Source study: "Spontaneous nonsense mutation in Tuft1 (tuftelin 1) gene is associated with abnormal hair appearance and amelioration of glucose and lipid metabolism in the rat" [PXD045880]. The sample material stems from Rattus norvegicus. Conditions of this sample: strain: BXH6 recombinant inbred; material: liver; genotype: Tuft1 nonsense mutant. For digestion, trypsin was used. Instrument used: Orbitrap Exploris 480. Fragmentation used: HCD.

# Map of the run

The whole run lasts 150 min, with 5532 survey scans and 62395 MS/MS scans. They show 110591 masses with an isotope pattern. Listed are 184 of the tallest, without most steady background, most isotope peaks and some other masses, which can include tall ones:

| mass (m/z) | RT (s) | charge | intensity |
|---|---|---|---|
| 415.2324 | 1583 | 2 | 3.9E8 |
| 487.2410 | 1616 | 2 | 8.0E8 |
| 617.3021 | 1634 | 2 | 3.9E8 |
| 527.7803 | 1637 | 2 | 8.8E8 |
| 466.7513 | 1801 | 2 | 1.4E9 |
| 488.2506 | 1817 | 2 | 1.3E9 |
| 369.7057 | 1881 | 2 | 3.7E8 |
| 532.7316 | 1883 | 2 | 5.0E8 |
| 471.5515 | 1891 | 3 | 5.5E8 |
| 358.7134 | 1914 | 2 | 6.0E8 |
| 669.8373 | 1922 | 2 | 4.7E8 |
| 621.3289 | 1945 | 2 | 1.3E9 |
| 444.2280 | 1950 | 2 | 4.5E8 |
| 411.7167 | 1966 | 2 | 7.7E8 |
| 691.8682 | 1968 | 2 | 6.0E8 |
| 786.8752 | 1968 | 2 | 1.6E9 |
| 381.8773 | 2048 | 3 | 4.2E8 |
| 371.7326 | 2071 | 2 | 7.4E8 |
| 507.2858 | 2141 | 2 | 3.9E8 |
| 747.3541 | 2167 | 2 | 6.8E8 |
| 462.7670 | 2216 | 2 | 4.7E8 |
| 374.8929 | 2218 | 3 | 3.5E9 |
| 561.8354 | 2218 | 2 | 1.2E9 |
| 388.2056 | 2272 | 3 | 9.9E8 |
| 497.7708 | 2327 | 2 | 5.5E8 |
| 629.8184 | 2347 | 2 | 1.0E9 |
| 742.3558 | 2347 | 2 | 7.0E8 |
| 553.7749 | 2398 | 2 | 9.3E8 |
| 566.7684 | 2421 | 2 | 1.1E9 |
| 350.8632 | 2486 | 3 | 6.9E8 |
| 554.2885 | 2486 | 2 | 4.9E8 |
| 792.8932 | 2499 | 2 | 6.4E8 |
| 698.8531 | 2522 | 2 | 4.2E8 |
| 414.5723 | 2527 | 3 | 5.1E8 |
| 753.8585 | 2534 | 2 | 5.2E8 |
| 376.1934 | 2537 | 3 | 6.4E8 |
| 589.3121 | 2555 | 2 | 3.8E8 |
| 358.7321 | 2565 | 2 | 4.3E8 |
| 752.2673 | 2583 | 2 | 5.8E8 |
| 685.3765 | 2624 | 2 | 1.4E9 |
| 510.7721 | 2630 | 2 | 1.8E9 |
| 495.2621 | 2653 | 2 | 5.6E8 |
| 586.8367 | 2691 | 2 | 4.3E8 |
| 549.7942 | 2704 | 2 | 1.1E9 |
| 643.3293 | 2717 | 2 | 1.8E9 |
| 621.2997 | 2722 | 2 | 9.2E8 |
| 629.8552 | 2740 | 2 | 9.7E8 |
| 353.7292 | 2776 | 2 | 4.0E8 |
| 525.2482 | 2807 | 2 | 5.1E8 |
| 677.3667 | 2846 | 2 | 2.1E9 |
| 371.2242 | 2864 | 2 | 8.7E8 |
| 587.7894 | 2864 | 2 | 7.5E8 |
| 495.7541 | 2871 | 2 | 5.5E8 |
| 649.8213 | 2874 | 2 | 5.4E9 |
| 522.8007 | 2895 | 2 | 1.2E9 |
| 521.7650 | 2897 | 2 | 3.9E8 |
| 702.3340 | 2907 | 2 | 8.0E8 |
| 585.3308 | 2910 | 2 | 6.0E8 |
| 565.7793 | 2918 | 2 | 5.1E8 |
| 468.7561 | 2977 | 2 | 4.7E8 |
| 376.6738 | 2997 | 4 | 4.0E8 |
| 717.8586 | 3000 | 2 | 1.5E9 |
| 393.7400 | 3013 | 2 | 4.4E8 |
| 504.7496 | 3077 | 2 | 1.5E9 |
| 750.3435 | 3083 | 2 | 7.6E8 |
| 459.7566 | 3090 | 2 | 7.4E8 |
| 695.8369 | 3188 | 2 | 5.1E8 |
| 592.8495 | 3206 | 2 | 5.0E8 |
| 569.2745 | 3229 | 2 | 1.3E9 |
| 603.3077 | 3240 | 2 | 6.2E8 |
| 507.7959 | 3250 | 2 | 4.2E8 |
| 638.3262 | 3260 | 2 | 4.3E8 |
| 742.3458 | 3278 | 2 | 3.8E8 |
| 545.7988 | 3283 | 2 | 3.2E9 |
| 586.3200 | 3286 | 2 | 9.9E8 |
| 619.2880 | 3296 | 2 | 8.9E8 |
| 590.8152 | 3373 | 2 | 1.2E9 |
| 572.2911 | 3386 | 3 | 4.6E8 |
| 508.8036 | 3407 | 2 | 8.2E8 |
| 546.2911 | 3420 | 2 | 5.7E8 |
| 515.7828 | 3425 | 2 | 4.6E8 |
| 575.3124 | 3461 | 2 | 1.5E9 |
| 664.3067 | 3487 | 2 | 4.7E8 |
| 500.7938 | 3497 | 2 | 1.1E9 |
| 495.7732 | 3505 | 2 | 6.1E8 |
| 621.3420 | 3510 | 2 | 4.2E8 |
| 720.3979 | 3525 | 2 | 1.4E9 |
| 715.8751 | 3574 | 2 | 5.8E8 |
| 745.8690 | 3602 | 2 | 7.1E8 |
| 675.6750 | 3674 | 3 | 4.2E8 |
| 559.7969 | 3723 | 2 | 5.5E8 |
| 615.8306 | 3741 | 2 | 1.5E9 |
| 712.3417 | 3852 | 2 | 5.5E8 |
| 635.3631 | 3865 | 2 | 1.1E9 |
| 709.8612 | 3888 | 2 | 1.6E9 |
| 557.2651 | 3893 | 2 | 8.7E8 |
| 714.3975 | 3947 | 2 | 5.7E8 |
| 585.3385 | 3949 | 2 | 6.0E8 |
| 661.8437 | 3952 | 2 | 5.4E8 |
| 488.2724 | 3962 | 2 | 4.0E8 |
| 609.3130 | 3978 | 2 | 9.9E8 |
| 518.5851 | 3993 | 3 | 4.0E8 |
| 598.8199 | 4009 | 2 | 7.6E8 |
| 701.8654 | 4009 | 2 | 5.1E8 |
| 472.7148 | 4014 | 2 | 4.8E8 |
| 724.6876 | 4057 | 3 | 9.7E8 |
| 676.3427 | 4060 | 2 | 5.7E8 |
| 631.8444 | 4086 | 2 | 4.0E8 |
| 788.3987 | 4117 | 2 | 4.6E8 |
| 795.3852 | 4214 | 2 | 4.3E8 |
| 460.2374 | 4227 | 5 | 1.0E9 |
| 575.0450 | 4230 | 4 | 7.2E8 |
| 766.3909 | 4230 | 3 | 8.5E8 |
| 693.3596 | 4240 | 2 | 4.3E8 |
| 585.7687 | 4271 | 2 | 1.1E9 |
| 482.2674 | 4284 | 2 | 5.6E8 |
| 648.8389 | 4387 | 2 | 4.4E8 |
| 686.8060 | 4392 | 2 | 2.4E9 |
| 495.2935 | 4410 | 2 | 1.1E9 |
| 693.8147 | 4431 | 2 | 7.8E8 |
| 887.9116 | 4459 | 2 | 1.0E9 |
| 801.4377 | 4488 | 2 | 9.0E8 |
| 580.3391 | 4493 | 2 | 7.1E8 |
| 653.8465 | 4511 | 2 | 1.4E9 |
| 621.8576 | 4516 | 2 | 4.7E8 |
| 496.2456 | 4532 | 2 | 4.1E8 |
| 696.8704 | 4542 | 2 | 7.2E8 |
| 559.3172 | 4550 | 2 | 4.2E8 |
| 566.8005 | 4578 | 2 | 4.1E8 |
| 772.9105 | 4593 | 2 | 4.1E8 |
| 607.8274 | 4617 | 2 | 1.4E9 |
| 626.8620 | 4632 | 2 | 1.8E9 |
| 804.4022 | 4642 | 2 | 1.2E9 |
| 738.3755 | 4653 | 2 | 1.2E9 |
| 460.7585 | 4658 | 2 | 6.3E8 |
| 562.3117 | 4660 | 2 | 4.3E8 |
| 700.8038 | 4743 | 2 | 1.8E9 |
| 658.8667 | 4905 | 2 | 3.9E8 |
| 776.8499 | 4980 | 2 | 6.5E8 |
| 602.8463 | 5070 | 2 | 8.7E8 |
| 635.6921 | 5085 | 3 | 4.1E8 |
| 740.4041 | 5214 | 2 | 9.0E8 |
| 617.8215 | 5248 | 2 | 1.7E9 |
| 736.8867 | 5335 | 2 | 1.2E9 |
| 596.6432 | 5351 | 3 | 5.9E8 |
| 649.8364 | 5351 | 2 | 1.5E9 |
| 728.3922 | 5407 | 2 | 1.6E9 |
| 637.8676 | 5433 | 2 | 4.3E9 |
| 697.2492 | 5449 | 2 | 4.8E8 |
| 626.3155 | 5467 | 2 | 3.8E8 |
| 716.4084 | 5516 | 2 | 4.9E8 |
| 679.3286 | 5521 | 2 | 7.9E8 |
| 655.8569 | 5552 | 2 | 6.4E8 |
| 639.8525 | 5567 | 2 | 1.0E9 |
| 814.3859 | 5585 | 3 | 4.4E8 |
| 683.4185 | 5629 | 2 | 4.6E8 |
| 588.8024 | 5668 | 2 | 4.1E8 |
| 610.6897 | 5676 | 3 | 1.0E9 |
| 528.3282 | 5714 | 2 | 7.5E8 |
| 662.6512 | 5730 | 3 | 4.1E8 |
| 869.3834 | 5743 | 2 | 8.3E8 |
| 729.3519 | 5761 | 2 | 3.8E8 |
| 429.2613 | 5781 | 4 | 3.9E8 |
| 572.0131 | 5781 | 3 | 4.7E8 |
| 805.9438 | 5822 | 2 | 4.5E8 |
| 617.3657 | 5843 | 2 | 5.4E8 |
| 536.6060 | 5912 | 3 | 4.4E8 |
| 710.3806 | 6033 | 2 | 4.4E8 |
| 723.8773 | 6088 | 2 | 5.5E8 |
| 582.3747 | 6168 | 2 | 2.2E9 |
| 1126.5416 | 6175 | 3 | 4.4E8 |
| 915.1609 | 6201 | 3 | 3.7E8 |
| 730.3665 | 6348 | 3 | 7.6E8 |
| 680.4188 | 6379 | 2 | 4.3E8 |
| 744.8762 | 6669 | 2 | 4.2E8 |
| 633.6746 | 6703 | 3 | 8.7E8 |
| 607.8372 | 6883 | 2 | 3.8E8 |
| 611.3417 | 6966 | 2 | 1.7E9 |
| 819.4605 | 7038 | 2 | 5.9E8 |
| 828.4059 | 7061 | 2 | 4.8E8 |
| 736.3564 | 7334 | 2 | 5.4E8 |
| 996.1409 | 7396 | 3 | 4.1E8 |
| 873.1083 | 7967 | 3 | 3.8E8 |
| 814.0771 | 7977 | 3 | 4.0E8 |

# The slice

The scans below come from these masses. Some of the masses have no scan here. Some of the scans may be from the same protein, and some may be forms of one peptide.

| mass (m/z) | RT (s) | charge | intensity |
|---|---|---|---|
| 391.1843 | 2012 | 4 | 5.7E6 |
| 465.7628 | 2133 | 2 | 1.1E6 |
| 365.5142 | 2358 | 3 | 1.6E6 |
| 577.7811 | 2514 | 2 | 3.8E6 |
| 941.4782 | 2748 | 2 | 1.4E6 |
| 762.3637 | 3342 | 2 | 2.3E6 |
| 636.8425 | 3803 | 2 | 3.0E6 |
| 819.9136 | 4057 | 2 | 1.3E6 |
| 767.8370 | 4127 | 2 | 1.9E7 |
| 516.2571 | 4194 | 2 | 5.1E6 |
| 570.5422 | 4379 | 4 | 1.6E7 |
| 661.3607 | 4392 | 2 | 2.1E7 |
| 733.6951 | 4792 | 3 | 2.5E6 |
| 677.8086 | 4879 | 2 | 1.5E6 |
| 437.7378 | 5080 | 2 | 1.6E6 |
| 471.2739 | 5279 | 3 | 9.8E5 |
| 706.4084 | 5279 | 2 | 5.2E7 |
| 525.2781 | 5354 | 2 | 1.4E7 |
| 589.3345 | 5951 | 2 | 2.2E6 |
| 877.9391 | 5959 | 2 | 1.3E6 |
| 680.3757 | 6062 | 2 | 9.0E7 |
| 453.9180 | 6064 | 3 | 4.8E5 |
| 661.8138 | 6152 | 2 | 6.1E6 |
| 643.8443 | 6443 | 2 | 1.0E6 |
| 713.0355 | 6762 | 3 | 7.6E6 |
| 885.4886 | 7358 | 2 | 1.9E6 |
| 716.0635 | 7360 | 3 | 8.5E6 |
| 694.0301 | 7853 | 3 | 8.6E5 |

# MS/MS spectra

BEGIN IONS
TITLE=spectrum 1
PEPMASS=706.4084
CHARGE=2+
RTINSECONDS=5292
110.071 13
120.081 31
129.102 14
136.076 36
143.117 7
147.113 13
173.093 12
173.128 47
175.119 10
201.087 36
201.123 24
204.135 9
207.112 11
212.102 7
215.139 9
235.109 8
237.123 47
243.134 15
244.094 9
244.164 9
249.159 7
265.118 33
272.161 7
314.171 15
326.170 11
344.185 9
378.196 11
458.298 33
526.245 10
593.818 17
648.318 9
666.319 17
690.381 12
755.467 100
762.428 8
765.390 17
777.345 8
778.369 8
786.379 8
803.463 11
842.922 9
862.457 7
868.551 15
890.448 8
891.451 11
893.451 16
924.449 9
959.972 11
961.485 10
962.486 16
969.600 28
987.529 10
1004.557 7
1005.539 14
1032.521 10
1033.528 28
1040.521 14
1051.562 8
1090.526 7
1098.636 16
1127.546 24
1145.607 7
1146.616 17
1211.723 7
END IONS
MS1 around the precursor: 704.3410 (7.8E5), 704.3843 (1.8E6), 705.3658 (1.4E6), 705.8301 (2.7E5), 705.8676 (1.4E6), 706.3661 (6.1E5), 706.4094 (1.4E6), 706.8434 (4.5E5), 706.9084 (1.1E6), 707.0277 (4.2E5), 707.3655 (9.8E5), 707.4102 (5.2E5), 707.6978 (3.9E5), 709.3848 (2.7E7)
Ranking:
1. AELETLPSLPITK	0.99
From: 3'-phosphoadenosine 5'-phosphosulfate synthase 2 (Papss2, F7FL77)
Fragment matches: 129.102 y1-H2O+; 147.113 y1+; 173.093 a2+; 201.087 b2+; 314.171 b3+; 458.298 y4+; 526.245 b5-H2O+; 755.467 y7+; 868.551 y8+; 969.600 y9+; 1051.562 b10+; 1098.636 y10+; 1211.723 y11+

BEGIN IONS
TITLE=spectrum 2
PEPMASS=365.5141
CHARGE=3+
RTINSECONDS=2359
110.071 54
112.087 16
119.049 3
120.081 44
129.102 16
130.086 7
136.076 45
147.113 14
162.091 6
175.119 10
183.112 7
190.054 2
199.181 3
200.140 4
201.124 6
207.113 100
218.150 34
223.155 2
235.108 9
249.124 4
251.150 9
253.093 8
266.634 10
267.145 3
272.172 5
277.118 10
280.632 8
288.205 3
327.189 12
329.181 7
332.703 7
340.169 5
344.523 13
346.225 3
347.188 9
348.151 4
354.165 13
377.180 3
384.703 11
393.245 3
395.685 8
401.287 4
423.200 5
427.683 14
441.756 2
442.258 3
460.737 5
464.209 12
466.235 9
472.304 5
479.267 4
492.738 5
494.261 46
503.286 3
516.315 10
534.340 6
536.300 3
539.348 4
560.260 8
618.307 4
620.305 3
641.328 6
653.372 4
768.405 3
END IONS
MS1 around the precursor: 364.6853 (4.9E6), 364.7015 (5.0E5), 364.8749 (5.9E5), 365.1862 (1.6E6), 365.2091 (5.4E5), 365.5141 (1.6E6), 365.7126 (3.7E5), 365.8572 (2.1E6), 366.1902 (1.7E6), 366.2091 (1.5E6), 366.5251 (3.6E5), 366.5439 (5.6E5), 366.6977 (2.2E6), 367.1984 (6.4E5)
Ranking:
1. YYDHDLLR	0.99
From: Solute carrier organic anion transporter family member 2B1 (Slco2b1, Q9JHI3)
Fragment matches: 110.071 immonium H; 112.087 immonium R-NH3; 136.076 immonium Y; 175.119 y1+; 288.205 y2+; 327.189 y5++; 384.703 y6++; 401.287 y3+; 466.235 y7++; 516.315 y4+; 653.372 y5+; 768.405 y6+

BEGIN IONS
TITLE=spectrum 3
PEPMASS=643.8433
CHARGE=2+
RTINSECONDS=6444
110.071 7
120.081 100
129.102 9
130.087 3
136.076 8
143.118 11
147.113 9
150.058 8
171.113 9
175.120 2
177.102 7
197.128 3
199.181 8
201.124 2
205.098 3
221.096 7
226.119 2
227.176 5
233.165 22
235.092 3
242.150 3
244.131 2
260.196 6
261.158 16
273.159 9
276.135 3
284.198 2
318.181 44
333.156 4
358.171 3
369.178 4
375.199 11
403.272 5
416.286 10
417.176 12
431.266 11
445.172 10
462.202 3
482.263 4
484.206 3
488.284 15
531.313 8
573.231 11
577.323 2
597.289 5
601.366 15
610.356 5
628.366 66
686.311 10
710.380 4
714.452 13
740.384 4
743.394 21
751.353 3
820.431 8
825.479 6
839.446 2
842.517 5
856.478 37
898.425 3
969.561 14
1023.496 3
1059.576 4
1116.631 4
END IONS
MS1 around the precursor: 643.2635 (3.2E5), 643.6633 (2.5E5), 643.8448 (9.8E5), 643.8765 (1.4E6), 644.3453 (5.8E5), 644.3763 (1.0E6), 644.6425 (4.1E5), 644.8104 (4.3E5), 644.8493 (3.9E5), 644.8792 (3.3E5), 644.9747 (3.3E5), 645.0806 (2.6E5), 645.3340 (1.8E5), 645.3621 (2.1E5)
Ranking:
1. [Gln->pyro-Glu]-QEGFQLLLNNK	0.99
From: Regulator of microtubule dynamics protein 3 (Rmdn3, Q66H15)
Fragment matches: 120.081 immonium F; 129.102 y1-H2O+; 130.087 y1-NH3+; 147.113 y1+; 244.131 y2-NH3+; 261.158 y2+; 333.156 int(GFQ); 358.171 y3-NH3+; 375.199 y3+; 417.176 a4+; 445.172 b4+; 462.202 int(EGFQ); 488.284 y4+; 573.231 b5+; 601.366 y5+; 686.311 b6+; 714.452 y6+; 825.479 y7-NH3+; 842.517 y7+

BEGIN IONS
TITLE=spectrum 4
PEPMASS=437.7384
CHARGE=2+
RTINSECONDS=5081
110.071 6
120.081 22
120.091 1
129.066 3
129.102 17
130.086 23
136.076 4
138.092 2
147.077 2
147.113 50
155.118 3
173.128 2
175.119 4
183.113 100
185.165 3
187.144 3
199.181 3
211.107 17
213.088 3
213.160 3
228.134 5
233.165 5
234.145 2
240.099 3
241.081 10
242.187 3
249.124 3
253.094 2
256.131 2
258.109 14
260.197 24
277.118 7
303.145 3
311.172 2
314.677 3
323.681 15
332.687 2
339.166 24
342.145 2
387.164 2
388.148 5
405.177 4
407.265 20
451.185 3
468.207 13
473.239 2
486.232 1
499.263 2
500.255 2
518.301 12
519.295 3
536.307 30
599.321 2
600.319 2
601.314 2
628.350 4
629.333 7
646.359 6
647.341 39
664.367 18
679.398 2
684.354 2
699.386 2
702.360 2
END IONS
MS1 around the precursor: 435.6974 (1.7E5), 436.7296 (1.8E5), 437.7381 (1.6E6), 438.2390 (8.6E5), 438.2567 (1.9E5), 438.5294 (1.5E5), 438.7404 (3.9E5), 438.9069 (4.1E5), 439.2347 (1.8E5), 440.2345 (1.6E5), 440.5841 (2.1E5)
Ranking:
1. [Gln->pyro-Glu]-QVQEFLK	0.99
From: Protein disulfide-isomerase A4 (Pdia4, P38659)
Fragment matches: 120.081 immonium F; 129.102 y1-H2O+; 130.086 y1-NH3+; 147.113 y1+; 183.113 a2+; 211.107 b2+; 228.134 int(VQ); 240.099 int(QE-H2O); 242.187 y2-H2O+; 249.124 int(EF-CO); 258.109 int(QE); 260.197 y2+; 277.118 int(EF); 311.172 a3+; 323.681 y5-H2O++; 332.687 y5++; 339.166 b3+; 387.164 int(QEF-H2O); 405.177 int(QEF); 407.265 y3+; 451.185 b4-NH3+; 468.207 b4+; 518.301 y4-H2O+; 536.307 y4+; 646.359 y5-H2O+; 647.341 y5-NH3+; 664.367 y5+

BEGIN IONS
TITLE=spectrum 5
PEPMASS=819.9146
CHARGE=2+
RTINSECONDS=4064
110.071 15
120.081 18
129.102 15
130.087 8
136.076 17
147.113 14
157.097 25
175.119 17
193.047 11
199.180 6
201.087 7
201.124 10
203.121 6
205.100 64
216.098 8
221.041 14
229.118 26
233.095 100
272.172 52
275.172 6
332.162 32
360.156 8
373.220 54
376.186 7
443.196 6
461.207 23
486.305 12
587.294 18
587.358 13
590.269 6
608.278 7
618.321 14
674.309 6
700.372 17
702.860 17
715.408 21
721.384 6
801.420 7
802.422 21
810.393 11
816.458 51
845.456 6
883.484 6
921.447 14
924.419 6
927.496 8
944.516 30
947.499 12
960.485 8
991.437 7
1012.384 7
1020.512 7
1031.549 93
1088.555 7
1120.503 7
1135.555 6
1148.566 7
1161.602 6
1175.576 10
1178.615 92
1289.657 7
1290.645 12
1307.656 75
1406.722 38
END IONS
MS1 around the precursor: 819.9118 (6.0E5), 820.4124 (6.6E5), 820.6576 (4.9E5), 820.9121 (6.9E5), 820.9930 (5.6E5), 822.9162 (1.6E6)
Ranking:
1. TMVEFSQTQTLTPR	0.99
From: Tetratricopeptide repeat protein 38 (Ttc38, D4ACL2)
Fragment matches: 120.081 immonium F; 175.119 y1+; 201.124 int(VE-CO); 205.100 a2+; 216.098 int(SQ); 229.118 int(VE); 233.095 b2+; 272.172 y2+; 332.162 b3+; 360.156 int(MVE); 373.220 y3+; 376.186 int(VEF); 443.196 b4-H2O+; 461.207 b4+; 486.305 y4+; 590.269 b5-H2O+; 608.278 b5+; 715.408 y6+; 816.458 y7+; 924.419 b8+; 927.496 y8-NH3+; 944.516 y8+; 1031.549 y9+; 1178.615 y10+; 1289.657 y11-H2O+; 1290.645 y11-NH3+; 1307.656 y11+; 1406.722 y12+

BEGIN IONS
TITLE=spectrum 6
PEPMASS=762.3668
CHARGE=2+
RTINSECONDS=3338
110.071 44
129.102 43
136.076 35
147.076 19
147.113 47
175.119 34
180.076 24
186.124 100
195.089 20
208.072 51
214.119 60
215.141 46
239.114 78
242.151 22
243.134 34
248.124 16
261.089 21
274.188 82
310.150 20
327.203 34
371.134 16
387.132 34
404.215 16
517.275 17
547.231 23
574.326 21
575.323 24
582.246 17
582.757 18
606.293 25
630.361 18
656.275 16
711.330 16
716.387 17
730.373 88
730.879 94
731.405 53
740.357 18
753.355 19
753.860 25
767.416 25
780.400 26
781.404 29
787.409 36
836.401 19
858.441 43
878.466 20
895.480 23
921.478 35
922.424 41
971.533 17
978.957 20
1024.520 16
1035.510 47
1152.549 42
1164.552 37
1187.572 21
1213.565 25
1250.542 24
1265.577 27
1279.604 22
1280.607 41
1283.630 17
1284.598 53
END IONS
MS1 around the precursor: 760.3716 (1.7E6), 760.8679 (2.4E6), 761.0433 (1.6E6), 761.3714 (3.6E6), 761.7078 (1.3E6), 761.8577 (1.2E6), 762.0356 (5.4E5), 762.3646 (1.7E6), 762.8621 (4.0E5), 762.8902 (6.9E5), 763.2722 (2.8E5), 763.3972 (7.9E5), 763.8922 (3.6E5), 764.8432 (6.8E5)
Ranking:
1. [Gln->pyro-Glu]-QQM[Oxidation]LEQHLQDVR	0.99
From: Signal transducer and activator of transcription 3 (Stat3, P52631)
Fragment matches: 110.071 immonium H; 175.119 y1+; 274.188 y2+; 387.132 b3+; 517.275 y4+; 630.361 y5+; 730.373 precursor-CH4SO++; 730.879 precursor-CH4SO++ M+1; 753.355 precursor-H2O++; 753.860 precursor-NH3++; 767.416 y6+; 895.480 y7+; 1024.520 y8+; 1250.542 b10+

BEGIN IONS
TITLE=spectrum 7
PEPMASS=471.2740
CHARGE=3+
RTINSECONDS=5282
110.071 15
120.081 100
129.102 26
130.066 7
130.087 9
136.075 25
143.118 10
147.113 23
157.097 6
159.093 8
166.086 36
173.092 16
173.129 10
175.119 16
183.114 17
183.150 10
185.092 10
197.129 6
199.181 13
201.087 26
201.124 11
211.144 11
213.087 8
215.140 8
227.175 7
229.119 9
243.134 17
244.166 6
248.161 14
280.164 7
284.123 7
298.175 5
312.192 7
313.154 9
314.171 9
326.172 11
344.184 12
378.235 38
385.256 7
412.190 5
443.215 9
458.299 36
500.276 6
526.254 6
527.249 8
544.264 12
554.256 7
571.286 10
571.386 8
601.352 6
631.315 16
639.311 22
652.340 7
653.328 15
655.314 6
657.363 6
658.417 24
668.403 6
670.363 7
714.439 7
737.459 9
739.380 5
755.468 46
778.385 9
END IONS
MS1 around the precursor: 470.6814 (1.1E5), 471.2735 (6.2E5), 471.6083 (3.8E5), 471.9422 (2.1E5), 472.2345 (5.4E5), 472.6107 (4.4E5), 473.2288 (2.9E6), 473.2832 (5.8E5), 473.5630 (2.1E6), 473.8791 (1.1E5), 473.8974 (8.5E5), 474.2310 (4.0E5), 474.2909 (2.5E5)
Same neutral mass as scan 1, in a different charge state and at about the same time. The peaks in common include that scan's b2+, b3+, y1+, y4+ and y7+.
Ranking:
1. AELETLPSLPITK	0.99
From: 3'-phosphoadenosine 5'-phosphosulfate synthase 2 (Papss2, F7FL77)
Fragment matches: 129.102 y1-H2O+; 130.087 y1-NH3+; 147.113 y1+; 173.092 a2+; 201.087 b2+; 248.161 y2+; 280.164 int(LPS-H2O); 298.175 int(LPS); 312.192 int(TLP); 314.171 b3+; 326.172 int(LET-H2O); 344.184 int(LET); 378.235 y7++; 443.215 b4+; 458.299 y4+; 526.254 b5-H2O+; 544.264 b5+; 571.386 y5+; 658.417 y6+; 737.459 y7-H2O+; 755.468 y7+

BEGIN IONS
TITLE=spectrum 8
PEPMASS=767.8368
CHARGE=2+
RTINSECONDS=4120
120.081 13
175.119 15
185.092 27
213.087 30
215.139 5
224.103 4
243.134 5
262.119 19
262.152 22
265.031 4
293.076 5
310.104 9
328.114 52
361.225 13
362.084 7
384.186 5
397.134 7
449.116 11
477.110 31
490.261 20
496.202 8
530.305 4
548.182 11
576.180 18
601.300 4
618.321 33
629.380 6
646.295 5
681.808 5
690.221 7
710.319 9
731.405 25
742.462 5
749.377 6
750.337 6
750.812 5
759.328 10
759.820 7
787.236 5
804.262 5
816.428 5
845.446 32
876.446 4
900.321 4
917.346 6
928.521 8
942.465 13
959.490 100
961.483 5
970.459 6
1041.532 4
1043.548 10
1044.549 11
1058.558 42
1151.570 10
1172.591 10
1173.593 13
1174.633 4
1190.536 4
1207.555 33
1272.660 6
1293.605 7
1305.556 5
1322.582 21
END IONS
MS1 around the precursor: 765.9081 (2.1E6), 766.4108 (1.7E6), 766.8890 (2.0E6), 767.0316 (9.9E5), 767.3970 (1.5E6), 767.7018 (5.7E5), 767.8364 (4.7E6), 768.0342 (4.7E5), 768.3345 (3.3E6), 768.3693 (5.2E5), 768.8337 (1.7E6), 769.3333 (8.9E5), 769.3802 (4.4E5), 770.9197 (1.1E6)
Ranking:
1. DPDC[Methylthio]VNNLQEVSR	0.99
From: Carboxypeptidase (Ctsa, A6JXC2)
Fragment matches: 175.119 y1+; 185.092 a2+; 213.087 b2+; 262.152 y2+; 265.031 int(DC[Methylthio]); 310.104 b3-H2O+; 328.114 b3+; 362.084 int(PDC[Methylthio]); 449.116 a4+; 477.110 b4+; 490.261 y4+; 548.182 a5+; 576.180 b5+; 618.321 y5+; 690.221 b6+; 710.319 y12++; 731.405 y6+; 759.328 precursor-NH3++; 787.236 b7-NH3+; 804.262 b7+; 845.446 y7+; 900.321 b8-NH3+; 917.346 b8+; 942.465 y8-NH3+; 959.490 y8+; 1041.532 y9-NH3+; 1058.558 y9+; 1190.536 y10-NH3+; 1207.555 y10+; 1305.556 y11-NH3+; 1322.582 y11+

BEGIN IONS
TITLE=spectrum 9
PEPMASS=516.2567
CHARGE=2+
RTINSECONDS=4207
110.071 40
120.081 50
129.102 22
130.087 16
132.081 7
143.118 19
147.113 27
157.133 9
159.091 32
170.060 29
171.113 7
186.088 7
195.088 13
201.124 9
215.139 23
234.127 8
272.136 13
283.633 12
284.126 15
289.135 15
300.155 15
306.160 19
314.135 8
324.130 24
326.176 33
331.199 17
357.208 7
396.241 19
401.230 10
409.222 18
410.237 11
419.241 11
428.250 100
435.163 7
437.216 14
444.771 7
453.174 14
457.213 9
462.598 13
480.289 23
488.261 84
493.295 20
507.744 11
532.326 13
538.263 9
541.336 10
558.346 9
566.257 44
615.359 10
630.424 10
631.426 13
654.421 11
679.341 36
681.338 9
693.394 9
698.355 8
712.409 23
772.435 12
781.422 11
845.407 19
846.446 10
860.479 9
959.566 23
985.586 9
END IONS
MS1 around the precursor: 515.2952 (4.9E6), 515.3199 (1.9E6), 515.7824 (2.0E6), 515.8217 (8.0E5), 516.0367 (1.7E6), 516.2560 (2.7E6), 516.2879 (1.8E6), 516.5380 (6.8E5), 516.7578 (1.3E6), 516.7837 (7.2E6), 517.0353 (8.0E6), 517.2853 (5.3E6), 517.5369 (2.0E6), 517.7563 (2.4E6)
Ranking:
1. WFQLYM[Oxidation]K	0.98
From: 2-Hydroxyacid oxidase 2 (Hao2, Q07523)
Fragment matches: 120.081 immonium F; 129.102 y1-H2O+; 130.087 y1-NH3+; 147.113 y1+; 159.091 immonium W; 306.160 a2+; 457.213 y3+; 507.744 precursor-NH3++; 681.338 y5-NH3+; 698.355 y5+; 781.422 y6-CH4SO+; 845.407 y6+

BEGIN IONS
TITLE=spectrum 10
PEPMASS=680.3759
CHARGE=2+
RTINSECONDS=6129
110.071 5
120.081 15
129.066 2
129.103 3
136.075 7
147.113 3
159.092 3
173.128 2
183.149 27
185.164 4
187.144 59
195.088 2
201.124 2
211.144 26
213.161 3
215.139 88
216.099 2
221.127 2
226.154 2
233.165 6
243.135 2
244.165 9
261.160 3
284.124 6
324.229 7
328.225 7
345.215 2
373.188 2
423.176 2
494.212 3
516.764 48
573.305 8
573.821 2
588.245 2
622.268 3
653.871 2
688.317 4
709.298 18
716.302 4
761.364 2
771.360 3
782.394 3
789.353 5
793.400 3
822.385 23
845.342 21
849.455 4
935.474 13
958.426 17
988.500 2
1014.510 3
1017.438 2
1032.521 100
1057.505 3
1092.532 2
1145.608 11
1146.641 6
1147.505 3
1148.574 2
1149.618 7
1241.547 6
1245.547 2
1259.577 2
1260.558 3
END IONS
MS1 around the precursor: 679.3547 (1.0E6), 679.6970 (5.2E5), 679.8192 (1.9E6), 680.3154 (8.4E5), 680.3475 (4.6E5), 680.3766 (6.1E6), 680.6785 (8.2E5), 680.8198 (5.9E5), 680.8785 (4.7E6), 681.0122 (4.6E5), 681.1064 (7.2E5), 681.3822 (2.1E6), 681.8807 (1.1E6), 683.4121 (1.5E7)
Ranking:
1. TIIPLISQC[Methylthio]TPK	0.99
From: Malate dehydrogenase, mitochondrial (Mdh2, P04636)
Fragment matches: 129.103 y1-H2O+; 147.113 y1+; 173.128 int(IS-CO); 183.149 int(IP-CO); 187.144 a2+; 201.124 int(IS); 211.144 int(IP); 215.139 b2+; 216.099 int(SQ); 226.154 y2-H2O+; 244.165 y2+; 324.229 int(IIP); 328.225 b3+; 345.215 y3+; 494.212 y4+; 516.764 y9++; 573.305 y10++; 622.268 y5+; 688.317 int(PLISQC[Methylthio]); 709.298 y6+; 822.385 y7+; 935.474 y8+; 1014.510 y9-H2O+; 1032.521 y9+; 1145.608 y10+

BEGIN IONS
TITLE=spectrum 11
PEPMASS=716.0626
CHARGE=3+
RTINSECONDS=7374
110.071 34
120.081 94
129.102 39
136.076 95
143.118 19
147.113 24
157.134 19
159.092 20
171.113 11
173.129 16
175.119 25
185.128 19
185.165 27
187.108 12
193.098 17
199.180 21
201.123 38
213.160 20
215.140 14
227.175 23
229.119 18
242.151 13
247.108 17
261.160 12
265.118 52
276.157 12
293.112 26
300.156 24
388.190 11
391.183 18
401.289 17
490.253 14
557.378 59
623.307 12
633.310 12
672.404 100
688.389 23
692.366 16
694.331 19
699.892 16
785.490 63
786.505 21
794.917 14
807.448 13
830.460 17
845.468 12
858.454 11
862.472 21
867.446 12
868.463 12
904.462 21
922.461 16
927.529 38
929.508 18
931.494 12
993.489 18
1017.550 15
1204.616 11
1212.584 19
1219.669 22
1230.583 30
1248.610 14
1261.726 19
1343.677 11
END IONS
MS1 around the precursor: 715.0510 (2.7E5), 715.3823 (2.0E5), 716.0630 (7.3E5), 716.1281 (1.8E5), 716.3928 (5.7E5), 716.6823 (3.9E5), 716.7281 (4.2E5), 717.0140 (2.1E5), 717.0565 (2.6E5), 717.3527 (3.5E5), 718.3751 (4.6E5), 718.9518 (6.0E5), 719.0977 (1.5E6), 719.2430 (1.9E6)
Ranking:
1. EYLQTLHFDTLLDGVILR	0.99
From: 3'-phosphoadenosine 5'-phosphosulfate synthase 2 (Papss2, F7FL77)
Fragment matches: 110.071 immonium H; 120.081 immonium F; 136.076 immonium Y; 175.119 y1+; 185.165 int(VI-CO); 199.180 int(LL-CO); 201.123 int(LD-CO); 213.160 int(VI); 215.140 int(TL); 227.175 int(LL); 229.119 int(LD); 242.151 int(LQ); 265.118 a2+; 293.112 b2+; 388.190 b3-H2O+; 401.289 y3+; 557.378 y5+; 672.404 y6+; 699.892 y12++; 785.490 y7+; 862.472 y15-NH3++; 867.446 b7-H2O+; 927.529 y16++; 1230.583 b10-H2O+; 1261.726 y11+; 1343.677 b11-H2O+

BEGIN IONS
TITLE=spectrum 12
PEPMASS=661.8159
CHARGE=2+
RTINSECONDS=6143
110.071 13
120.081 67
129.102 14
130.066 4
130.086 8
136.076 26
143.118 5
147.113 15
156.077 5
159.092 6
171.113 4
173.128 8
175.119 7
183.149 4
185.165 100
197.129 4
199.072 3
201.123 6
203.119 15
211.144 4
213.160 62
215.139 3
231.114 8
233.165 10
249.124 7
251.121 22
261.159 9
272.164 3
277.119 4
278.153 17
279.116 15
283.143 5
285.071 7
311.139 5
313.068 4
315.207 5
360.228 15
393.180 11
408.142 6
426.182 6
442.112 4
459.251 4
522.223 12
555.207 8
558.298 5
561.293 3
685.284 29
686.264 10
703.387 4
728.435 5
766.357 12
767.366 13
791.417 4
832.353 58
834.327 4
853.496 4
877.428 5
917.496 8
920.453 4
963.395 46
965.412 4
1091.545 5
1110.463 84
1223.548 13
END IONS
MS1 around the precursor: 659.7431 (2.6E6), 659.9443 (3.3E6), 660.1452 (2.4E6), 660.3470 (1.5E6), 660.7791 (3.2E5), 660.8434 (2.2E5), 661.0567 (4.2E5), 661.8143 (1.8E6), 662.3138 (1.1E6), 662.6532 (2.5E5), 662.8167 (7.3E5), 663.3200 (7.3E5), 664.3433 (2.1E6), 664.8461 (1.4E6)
Ranking:
1. VLFMFYEDMK	0.99
From: Sulfotransferase 1E1 (Sult1e1, P52844)
Fragment matches: 120.081 immonium F; 129.102 y1-H2O+; 130.086 y1-NH3+; 136.076 immonium Y; 147.113 y1+; 185.165 a2+; 213.160 b2+; 233.165 int(LF-CO); 251.121 int(FM-CO); 261.159 int(LF); 278.153 y2+; 279.116 int(FM); 283.143 int(FY-CO); 311.139 int(FY); 360.228 b3+; 393.180 y3+; 408.142 int(YED); 426.182 int(FMF); 522.223 y4+; 555.207 int(FYED); 685.284 y5+; 832.353 y6+; 963.395 y7+; 1110.463 y8+; 1223.548 y9+

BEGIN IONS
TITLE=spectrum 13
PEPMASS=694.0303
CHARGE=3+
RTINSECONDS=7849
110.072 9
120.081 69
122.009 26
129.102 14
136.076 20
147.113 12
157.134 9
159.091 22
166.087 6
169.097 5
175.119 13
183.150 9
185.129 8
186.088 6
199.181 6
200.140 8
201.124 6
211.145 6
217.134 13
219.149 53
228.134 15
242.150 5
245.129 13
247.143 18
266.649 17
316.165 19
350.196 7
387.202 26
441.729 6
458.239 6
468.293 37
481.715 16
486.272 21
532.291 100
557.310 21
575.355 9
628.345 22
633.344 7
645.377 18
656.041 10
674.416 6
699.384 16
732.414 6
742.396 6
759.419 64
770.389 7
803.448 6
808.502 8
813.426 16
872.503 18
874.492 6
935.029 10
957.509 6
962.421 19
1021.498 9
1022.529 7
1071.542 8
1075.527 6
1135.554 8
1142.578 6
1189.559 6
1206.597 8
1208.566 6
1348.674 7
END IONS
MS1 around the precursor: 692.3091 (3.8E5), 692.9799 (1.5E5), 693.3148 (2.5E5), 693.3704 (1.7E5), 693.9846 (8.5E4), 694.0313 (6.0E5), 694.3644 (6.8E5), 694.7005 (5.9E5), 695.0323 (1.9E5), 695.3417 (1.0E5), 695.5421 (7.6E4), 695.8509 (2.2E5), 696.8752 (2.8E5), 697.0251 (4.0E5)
Ranking:
1. FVPFAAVAAANC[Methylthio]INIPLM[Oxidation]R	0.90
From: Sideroflexin-1 (Sfxn1, Q63965) (or a close relative)
Fragment matches: 120.081 immonium F; 175.119 y1+; 183.150 int(IP-CO); 186.088 int(AN); 200.140 int(IN-CO); 211.145 int(IP); 217.134 int(PF-CO); 219.149 a2+; 228.134 int(IN); 242.150 int(AAV); 245.129 int(PF); 247.143 b2+; 266.649 y4++; 316.165 int(PFA); 387.202 int(PFAA); 468.293 y4-CH4SO+; 486.272 int(PFAAV); 532.291 y4+; 557.310 int(PFAAVA); 628.345 y5-NH3+; 633.344 b6+; 645.377 y5+; 732.414 b7+; 742.396 y6-NH3+; 759.419 y6+; 803.448 b8+; 808.502 y7-CH4SO+; 872.503 y7+; 874.492 b9+; 957.509 y8-CH4SO+; 1021.498 y8+; 1071.542 y9-CH4SO+; 1135.554 y9+; 1142.578 y10-CH4SO+; 1189.559 y10-NH3+; 1206.597 y10+; 1208.566 b12+; 1348.674 y12+

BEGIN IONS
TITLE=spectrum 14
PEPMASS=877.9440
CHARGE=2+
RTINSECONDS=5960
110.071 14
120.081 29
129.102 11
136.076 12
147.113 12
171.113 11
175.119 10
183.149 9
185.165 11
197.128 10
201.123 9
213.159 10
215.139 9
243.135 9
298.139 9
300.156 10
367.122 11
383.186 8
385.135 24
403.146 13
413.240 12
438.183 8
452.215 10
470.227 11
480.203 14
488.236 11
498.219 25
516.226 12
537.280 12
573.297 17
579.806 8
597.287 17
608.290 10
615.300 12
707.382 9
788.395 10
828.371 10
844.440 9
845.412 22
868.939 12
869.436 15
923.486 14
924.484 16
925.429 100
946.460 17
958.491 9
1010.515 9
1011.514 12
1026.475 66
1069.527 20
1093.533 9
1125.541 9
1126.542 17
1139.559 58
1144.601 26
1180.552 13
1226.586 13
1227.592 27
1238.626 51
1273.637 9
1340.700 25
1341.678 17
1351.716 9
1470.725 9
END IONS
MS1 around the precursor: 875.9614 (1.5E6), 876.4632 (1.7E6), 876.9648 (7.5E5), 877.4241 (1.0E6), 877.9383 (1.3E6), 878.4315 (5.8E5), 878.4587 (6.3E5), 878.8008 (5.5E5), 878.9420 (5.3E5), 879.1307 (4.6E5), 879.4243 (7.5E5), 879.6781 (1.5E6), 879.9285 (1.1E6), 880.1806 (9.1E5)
Ranking:
1. [Gln->pyro-Glu]-QVSLADSLNHAVGFASR	0.99
From: Exportin-T (Xpot, A0A8I5ZT11)
Fragment matches: 110.071 immonium H; 120.081 immonium F; 175.119 y1+; 298.139 b3+; 537.280 y5+; 579.806 y11++; 597.287 b6+; 707.382 y7+; 844.440 y8+; 868.939 precursor-H2O++; 869.436 precursor-NH3++; 958.491 y9+; 1273.637 y12+

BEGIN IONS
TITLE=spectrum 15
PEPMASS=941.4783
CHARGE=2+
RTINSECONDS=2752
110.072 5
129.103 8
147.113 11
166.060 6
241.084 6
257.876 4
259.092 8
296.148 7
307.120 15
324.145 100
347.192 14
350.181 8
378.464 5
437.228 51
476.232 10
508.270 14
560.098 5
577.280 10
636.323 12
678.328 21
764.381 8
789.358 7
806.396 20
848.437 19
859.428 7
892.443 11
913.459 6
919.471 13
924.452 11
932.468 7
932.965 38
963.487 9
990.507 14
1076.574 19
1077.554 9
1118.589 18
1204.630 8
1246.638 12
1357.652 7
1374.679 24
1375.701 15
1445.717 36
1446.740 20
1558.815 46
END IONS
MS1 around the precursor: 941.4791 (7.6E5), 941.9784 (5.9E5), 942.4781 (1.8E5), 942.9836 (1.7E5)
Ranking:
1. WHLAQQQAIQTTEAEK	0.99
From: Switching B-cell complex subunit SWAP70 (Swap70, D3ZRE7)
Fragment matches: 110.072 immonium H; 129.103 y1-H2O+; 147.113 y1+; 296.148 a2+; 324.145 b2+; 347.192 y3+; 437.228 b3+; 476.232 y4+; 508.270 b4+; 577.280 y5+; 636.323 b5+; 678.328 y6+; 764.381 b6+; 789.358 y7-NH3+; 806.396 y7+; 848.437 y15++; 859.428 b15-H2O++; 892.443 b7+; 919.471 y8+; 932.468 precursor-H2O++; 932.965 precursor-NH3++; 963.487 b8+; 990.507 y9+; 1076.574 b9+; 1204.630 b10+; 1246.638 y11+; 1357.652 y12-NH3+; 1374.679 y12+; 1445.717 y13+; 1558.815 y14+

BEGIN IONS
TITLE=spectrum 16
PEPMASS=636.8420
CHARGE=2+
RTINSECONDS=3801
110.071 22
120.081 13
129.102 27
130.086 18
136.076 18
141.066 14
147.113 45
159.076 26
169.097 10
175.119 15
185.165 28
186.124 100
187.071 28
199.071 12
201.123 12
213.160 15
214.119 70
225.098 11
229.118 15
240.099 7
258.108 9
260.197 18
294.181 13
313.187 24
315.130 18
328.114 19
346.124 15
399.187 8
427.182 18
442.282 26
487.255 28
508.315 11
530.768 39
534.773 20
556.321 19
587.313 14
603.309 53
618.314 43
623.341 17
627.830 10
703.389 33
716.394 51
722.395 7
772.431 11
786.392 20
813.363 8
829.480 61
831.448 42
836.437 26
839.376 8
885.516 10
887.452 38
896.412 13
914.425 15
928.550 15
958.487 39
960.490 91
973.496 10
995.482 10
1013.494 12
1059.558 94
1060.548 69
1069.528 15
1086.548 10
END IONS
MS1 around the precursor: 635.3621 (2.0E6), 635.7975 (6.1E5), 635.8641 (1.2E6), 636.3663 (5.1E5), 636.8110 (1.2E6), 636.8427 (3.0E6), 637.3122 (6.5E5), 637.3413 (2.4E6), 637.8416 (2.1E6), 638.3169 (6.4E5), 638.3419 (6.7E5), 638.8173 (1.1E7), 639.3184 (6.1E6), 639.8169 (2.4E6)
Ranking:
1. VLSHNLC[Methylthio]TVLK	0.99
From: Switching B-cell complex subunit SWAP70 (Swap70, D3ZRE7)
Fragment matches: 110.071 immonium H; 129.102 y1-H2O+; 130.086 y1-NH3+; 147.113 y1+; 185.165 a2+; 213.160 b2+; 260.197 y2+; 487.255 y8++; 530.768 y9++; 587.313 y10++; 722.395 y6+; 836.437 y7+; 896.412 b8-H2O+; 914.425 b8+; 973.496 y8+; 995.482 b9-H2O+; 1013.494 b9+

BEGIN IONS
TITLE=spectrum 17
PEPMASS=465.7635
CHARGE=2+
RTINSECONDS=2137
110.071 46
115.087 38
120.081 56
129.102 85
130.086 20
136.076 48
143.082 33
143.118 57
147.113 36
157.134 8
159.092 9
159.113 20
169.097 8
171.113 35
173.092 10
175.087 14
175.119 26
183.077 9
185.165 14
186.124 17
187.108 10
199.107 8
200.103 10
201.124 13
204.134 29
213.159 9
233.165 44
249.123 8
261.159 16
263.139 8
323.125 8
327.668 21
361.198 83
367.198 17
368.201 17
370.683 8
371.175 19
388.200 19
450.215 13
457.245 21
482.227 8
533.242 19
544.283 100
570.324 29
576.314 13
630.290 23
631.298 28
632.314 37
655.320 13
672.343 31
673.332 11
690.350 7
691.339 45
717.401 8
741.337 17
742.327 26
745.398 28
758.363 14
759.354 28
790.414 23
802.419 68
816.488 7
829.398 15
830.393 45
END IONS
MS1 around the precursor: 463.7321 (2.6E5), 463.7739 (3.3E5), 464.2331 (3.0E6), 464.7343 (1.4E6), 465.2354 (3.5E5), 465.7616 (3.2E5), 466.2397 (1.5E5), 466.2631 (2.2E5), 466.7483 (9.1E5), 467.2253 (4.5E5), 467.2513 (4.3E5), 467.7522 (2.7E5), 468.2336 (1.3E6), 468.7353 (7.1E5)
Ranking:
1. KGIVGDWR	0.99
From: Sulfotransferase 1E1 (Sult1e1, P52844)
Fragment matches: 159.092 immonium W; 169.097 b2-NH3+; 175.119 y1+; 186.124 b2+; 361.198 y2+; 457.245 precursor-NH3++; 533.242 y4+; 570.324 b6+; 632.314 y5+; 745.398 y6+; 802.419 y7+

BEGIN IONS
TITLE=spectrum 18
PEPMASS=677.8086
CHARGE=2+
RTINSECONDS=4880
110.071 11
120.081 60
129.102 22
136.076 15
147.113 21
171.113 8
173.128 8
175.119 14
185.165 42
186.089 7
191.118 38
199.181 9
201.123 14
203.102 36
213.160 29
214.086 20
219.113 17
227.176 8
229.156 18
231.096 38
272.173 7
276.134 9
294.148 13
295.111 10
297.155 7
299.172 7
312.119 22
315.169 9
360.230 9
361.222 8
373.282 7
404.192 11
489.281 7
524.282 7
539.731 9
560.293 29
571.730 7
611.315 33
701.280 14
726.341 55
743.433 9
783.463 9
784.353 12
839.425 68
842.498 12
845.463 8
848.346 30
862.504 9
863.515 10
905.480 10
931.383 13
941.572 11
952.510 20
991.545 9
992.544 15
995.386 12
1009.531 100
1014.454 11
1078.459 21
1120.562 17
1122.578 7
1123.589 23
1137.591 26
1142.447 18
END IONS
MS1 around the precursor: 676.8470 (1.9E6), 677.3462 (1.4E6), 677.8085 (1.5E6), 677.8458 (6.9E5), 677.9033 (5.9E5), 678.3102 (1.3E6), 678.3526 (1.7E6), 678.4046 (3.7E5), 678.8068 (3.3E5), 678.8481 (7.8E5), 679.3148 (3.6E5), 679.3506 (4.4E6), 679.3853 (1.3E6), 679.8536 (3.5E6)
Against scan 12, the neutral mass is about 31.99 Da heavier. The peaks in common include that scan's b2+, b3+ and y1+. Moved by the same mass: that scan's y7+ to 995.386, y8+ to 1142.447.
Ranking:
1. VLFM[Oxidation]FYEDM[Oxidation]K	0.99
From: Sulfotransferase 1E1 (Sult1e1, P52844)
Fragment matches: 120.081 immonium F; 129.102 y1-H2O+; 136.076 immonium Y; 147.113 y1+; 185.165 a2+; 213.160 b2+; 294.148 y2+; 360.230 b3+; 539.731 y8-CH4SO++; 571.730 y8++; 701.280 y5+; 784.353 y6-CH4SO+; 848.346 y6+; 931.383 y7-CH4SO+; 995.386 y7+; 1078.459 y8-CH4SO+; 1142.447 y8+

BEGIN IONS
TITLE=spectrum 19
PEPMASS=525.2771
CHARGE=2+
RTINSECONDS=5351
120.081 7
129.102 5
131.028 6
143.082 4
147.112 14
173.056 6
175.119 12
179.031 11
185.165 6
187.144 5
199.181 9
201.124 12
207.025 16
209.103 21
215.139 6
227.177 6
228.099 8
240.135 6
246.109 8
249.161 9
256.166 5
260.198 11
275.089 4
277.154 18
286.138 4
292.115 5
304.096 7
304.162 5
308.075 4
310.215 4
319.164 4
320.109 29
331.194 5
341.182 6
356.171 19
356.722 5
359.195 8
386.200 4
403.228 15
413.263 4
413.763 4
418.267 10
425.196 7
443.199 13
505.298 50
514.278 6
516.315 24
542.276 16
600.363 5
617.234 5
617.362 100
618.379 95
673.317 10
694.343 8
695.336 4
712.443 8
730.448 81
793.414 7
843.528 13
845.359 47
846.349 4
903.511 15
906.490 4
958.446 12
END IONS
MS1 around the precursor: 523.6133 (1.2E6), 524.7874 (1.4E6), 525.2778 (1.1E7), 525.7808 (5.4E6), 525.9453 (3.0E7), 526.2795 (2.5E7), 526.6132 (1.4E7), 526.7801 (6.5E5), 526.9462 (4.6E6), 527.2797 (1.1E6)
Ranking:
1. GC[Methylthio]ILTLVER	0.99
From: Eukaryotic translation initiation factor 3 subunit C (Eif3c, B5DFC8)
Fragment matches: 175.119 y1+; 179.031 a2+; 207.025 b2+; 292.115 a3+; 304.162 y2+; 320.109 b3+; 356.722 y6-H2O++; 386.200 y3-NH3+; 403.228 y3+; 413.263 y7-H2O++; 516.315 y4+; 617.362 y5+; 712.443 y6-H2O+; 730.448 y6+; 843.528 y7+
Looks chimeric with: AALVDFLDGK [z=2] - 143.082 b2+; 147.112 y1+; 256.166 b3+; 319.164 y3+; 694.343 y6+; 793.414 y7+; 906.490 y8+

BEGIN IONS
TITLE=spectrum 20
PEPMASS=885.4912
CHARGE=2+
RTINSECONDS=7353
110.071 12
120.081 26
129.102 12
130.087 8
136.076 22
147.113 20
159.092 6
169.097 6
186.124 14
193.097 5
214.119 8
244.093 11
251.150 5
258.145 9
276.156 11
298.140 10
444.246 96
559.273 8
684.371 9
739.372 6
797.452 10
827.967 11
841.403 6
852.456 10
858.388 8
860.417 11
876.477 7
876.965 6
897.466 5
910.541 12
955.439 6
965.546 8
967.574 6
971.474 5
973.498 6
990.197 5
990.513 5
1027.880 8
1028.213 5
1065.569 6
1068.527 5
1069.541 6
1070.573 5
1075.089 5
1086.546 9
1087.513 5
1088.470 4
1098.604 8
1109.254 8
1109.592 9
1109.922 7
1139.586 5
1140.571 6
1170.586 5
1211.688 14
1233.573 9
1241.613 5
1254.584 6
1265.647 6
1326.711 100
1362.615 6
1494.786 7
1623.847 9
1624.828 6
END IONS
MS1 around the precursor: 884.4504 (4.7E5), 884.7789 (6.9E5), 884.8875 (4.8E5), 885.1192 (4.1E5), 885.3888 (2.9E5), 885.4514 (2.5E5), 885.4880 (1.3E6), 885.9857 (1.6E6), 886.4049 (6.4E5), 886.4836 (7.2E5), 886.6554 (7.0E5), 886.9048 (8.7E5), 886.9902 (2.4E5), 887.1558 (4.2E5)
Ranking:
1. DRDLAILLGMLDPAEK	0.90
From: Peroxiredoxin-6 (Prdx6, O35244)
Fragment matches: 129.102 y1-H2O+; 130.087 y1-NH3+; 147.113 y1+; 169.097 int(PA); 258.145 y2-H2O+; 276.156 y2+; 298.140 int(PAE); 444.246 y4+; 559.273 y5+; 684.371 b6+; 797.452 b7+; 827.967 y15++; 860.417 y8+; 876.477 precursor-H2O++; 876.965 precursor-NH3++; 910.541 b8+; 967.574 b9+; 973.498 y9+; 1098.604 b10+; 1211.688 b11+; 1326.711 b12+; 1494.786 b14+; 1623.847 b15+

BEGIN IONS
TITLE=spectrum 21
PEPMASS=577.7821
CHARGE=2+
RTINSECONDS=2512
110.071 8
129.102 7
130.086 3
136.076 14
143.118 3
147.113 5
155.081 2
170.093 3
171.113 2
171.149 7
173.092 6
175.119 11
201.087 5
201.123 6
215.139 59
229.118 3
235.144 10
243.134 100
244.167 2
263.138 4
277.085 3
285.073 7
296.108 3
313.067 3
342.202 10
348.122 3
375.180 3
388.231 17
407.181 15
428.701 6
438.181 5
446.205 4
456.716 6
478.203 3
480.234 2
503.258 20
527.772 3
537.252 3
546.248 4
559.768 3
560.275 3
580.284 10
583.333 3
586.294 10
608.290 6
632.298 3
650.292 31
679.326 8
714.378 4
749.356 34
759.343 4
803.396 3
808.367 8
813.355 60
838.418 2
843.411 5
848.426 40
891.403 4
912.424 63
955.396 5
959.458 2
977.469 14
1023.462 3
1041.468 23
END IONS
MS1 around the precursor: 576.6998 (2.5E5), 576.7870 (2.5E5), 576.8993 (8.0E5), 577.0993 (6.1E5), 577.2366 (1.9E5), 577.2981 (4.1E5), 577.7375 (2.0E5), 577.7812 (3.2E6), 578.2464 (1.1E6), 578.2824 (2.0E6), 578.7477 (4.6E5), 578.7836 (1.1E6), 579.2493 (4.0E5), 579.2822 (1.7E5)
Ranking:
1. IEVYM[Oxidation]DGGVR	0.99
From: 2-Hydroxyacid oxidase 2 (Hao2, Q07523)
Fragment matches: 136.076 immonium Y; 175.119 y1+; 201.123 int(EV-CO); 215.139 a2+; 229.118 int(EV); 235.144 int(VY-CO); 243.134 b2+; 263.138 int(VY); 342.202 b3+; 375.180 y7-CH4SO++; 388.231 y4+; 407.181 y7++; 456.716 y8++; 503.258 y5+; 586.294 y6-CH4SO+; 650.292 y6+; 749.356 y7-CH4SO+; 813.355 y7+; 848.426 y8-CH4SO+; 912.424 y8+; 977.469 y9-CH4SO+; 1023.462 y9-H2O+; 1041.468 y9+
Looks chimeric with: AEM[Oxidation]EAAVAAC[Methylthio]K [z=2] - 147.113 y1+; 201.087 b2+; 296.108 y2+; 348.122 b3+; 438.181 y4+; 537.252 y5+; 608.290 y6+; 679.326 y7+; 808.367 y8+

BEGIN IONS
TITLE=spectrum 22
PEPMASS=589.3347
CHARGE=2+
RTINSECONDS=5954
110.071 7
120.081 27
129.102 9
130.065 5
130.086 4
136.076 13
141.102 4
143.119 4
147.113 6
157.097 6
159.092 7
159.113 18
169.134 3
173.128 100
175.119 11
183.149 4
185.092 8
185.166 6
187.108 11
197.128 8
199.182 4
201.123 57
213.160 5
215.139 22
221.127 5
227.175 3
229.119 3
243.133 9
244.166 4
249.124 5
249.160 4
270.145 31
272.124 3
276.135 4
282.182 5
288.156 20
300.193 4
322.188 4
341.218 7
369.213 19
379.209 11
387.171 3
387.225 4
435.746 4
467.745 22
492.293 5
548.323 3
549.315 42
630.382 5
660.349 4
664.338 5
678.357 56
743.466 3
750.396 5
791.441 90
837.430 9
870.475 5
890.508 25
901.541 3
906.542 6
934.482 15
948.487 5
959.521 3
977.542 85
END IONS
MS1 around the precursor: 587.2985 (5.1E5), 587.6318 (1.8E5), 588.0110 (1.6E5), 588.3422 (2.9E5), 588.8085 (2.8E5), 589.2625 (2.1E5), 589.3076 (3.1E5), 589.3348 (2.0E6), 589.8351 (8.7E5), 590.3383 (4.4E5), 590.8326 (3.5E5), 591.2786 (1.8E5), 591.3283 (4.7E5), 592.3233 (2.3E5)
Ranking:
1. SLSVLEGLGFR	0.99
From: Trafficking protein particle complex subunit 6A (Trappc6a, D4A3S0)
Fragment matches: 120.081 immonium F; 159.113 int(SV-CO); 173.128 a2+; 175.119 y1+; 185.166 int(VL-CO); 187.108 int(SV); 201.123 b2+; 213.160 int(VL); 215.139 int(LE-CO); 243.133 int(LE); 270.145 b3-H2O+; 282.182 int(LSV-H2O); 288.156 b3+; 300.193 int(LSV); 322.188 y2+; 369.213 b4-H2O+; 379.209 y3+; 387.225 b4+; 492.293 y4+; 549.315 y5+; 660.349 y6-H2O+; 678.357 y6+; 791.441 y7+; 890.508 y8+; 977.542 y9+

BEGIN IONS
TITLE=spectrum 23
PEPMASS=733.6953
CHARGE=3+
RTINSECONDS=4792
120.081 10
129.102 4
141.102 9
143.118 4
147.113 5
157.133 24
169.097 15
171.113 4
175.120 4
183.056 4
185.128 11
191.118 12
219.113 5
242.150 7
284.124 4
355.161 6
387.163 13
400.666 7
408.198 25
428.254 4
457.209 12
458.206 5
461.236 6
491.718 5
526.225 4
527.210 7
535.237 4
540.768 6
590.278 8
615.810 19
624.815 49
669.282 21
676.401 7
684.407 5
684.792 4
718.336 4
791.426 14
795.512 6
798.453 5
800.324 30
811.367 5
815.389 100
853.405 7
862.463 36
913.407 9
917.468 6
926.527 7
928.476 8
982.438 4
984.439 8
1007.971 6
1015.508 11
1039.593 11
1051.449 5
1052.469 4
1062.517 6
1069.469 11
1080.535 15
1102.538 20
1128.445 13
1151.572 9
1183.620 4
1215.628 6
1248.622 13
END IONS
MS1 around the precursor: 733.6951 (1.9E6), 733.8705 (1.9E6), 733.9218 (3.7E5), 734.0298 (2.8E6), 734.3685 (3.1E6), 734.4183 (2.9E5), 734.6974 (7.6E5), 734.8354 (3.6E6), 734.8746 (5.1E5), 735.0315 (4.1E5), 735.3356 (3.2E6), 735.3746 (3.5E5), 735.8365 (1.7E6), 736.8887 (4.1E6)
Ranking:
1. AIPGEAGDAAMLSSLPQEGQEK	0.99
From: Regulator of microtubule dynamics protein 3 (Rmdn3, Q66H15)
Fragment matches: 129.102 y1-H2O+; 147.113 y1+; 157.133 a2+; 185.128 b2+; 284.124 int(PGE); 355.161 int(PQE); 408.198 y7++; 461.236 y4+; 527.210 int(PGEAGD); 590.278 y5+; 669.282 int(PQEGQE); 718.336 y6+; 815.389 y7+; 853.405 b10+; 928.476 y8+; 984.439 b11+; 1007.971 y20++; 1015.508 y9+; 1102.538 y10+; 1215.628 y11+

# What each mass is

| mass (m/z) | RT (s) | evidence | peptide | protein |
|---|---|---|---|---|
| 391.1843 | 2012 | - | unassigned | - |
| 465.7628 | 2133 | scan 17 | KGIVGDWR | Sult1e1 |
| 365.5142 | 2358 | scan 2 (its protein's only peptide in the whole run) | YYDHDLLR | Slco2b1 (rests on one peptide) |
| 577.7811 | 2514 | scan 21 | IEVYM[Oxidation]DGGVR | Hao2 |
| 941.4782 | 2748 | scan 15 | WHLAQQQAIQTTEAEK | Swap70 |
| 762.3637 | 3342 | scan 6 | [Gln->pyro-Glu]-QQM[Oxidation]LEQHLQDVR | Stat3 |
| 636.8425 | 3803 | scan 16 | VLSHNLC[Methylthio]TVLK | Swap70 |
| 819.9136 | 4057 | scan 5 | TMVEFSQTQTLTPR | Ttc38 |
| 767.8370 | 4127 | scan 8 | DPDC[Methylthio]VNNLQEVSR | Ctsa |
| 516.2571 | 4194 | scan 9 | WFQLYM[Oxidation]K | Hao2 |
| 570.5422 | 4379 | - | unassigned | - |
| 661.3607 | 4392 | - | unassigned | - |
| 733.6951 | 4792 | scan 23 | AIPGEAGDAAMLSSLPQEGQEK | Rmdn3 |
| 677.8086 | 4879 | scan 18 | VLFM[Oxidation]FYEDM[Oxidation]K | Sult1e1 |
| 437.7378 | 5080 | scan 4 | [Gln->pyro-Glu]-QVQEFLK | Pdia4 |
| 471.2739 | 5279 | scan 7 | AELETLPSLPITK | Papss2 |
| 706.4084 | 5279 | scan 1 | AELETLPSLPITK | Papss2 |
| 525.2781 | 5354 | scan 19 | GC[Methylthio]ILTLVER | Eif3c |
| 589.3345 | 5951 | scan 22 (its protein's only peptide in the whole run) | SLSVLEGLGFR | Trappc6a (rests on one peptide) |
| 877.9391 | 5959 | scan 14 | [Gln->pyro-Glu]-QVSLADSLNHAVGFASR | Xpot |
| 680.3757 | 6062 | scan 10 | TIIPLISQC[Methylthio]TPK | Mdh2 |
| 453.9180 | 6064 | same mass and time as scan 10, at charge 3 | TIIPLISQC[Methylthio]TPK | Mdh2 |
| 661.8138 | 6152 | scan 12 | VLFMFYEDMK | Sult1e1 |
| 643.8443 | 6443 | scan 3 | [Gln->pyro-Glu]-QEGFQLLLNNK | Rmdn3 |
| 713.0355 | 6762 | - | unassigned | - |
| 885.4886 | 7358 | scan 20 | DRDLAILLGMLDPAEK | Prdx6 |
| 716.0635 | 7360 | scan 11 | EYLQTLHFDTLLDGVILR | Papss2 |
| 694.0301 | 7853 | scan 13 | FVPFAAVAAANC[Methylthio]INIPLM[Oxidation]R | Sfxn1 (or a close relative) |

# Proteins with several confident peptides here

- Scans 1, 7 and 11: 2 peptides of 3'-phosphoadenosine 5'-phosphosulfate synthase 2 (Papss2, F7FL77). These scans cover residues 238-250 and 275-292 of its 619 residues.
- Scans 3 and 23: 2 peptides of Regulator of microtubule dynamics protein 3 (Rmdn3, Q66H15). These scans cover residues 68-89 and 258-268 of its 471 residues.
- Scans 9 and 21: 2 peptides of 2-Hydroxyacid oxidase 2 (Hao2, Q07523). These scans cover residues 126-132 and 274-283 of its 353 residues.
- Scans 12, 17 and 18: 2 peptides of Sulfotransferase 1E1 (Sult1e1, P52844). These scans cover residues 188-197 and 258-265 of its 295 residues.
- Scans 15 and 16: 2 peptides of Switching B-cell complex subunit SWAP70 (Swap70, D3ZRE7). These scans cover residues 34-44 and 503-518 of its 621 residues.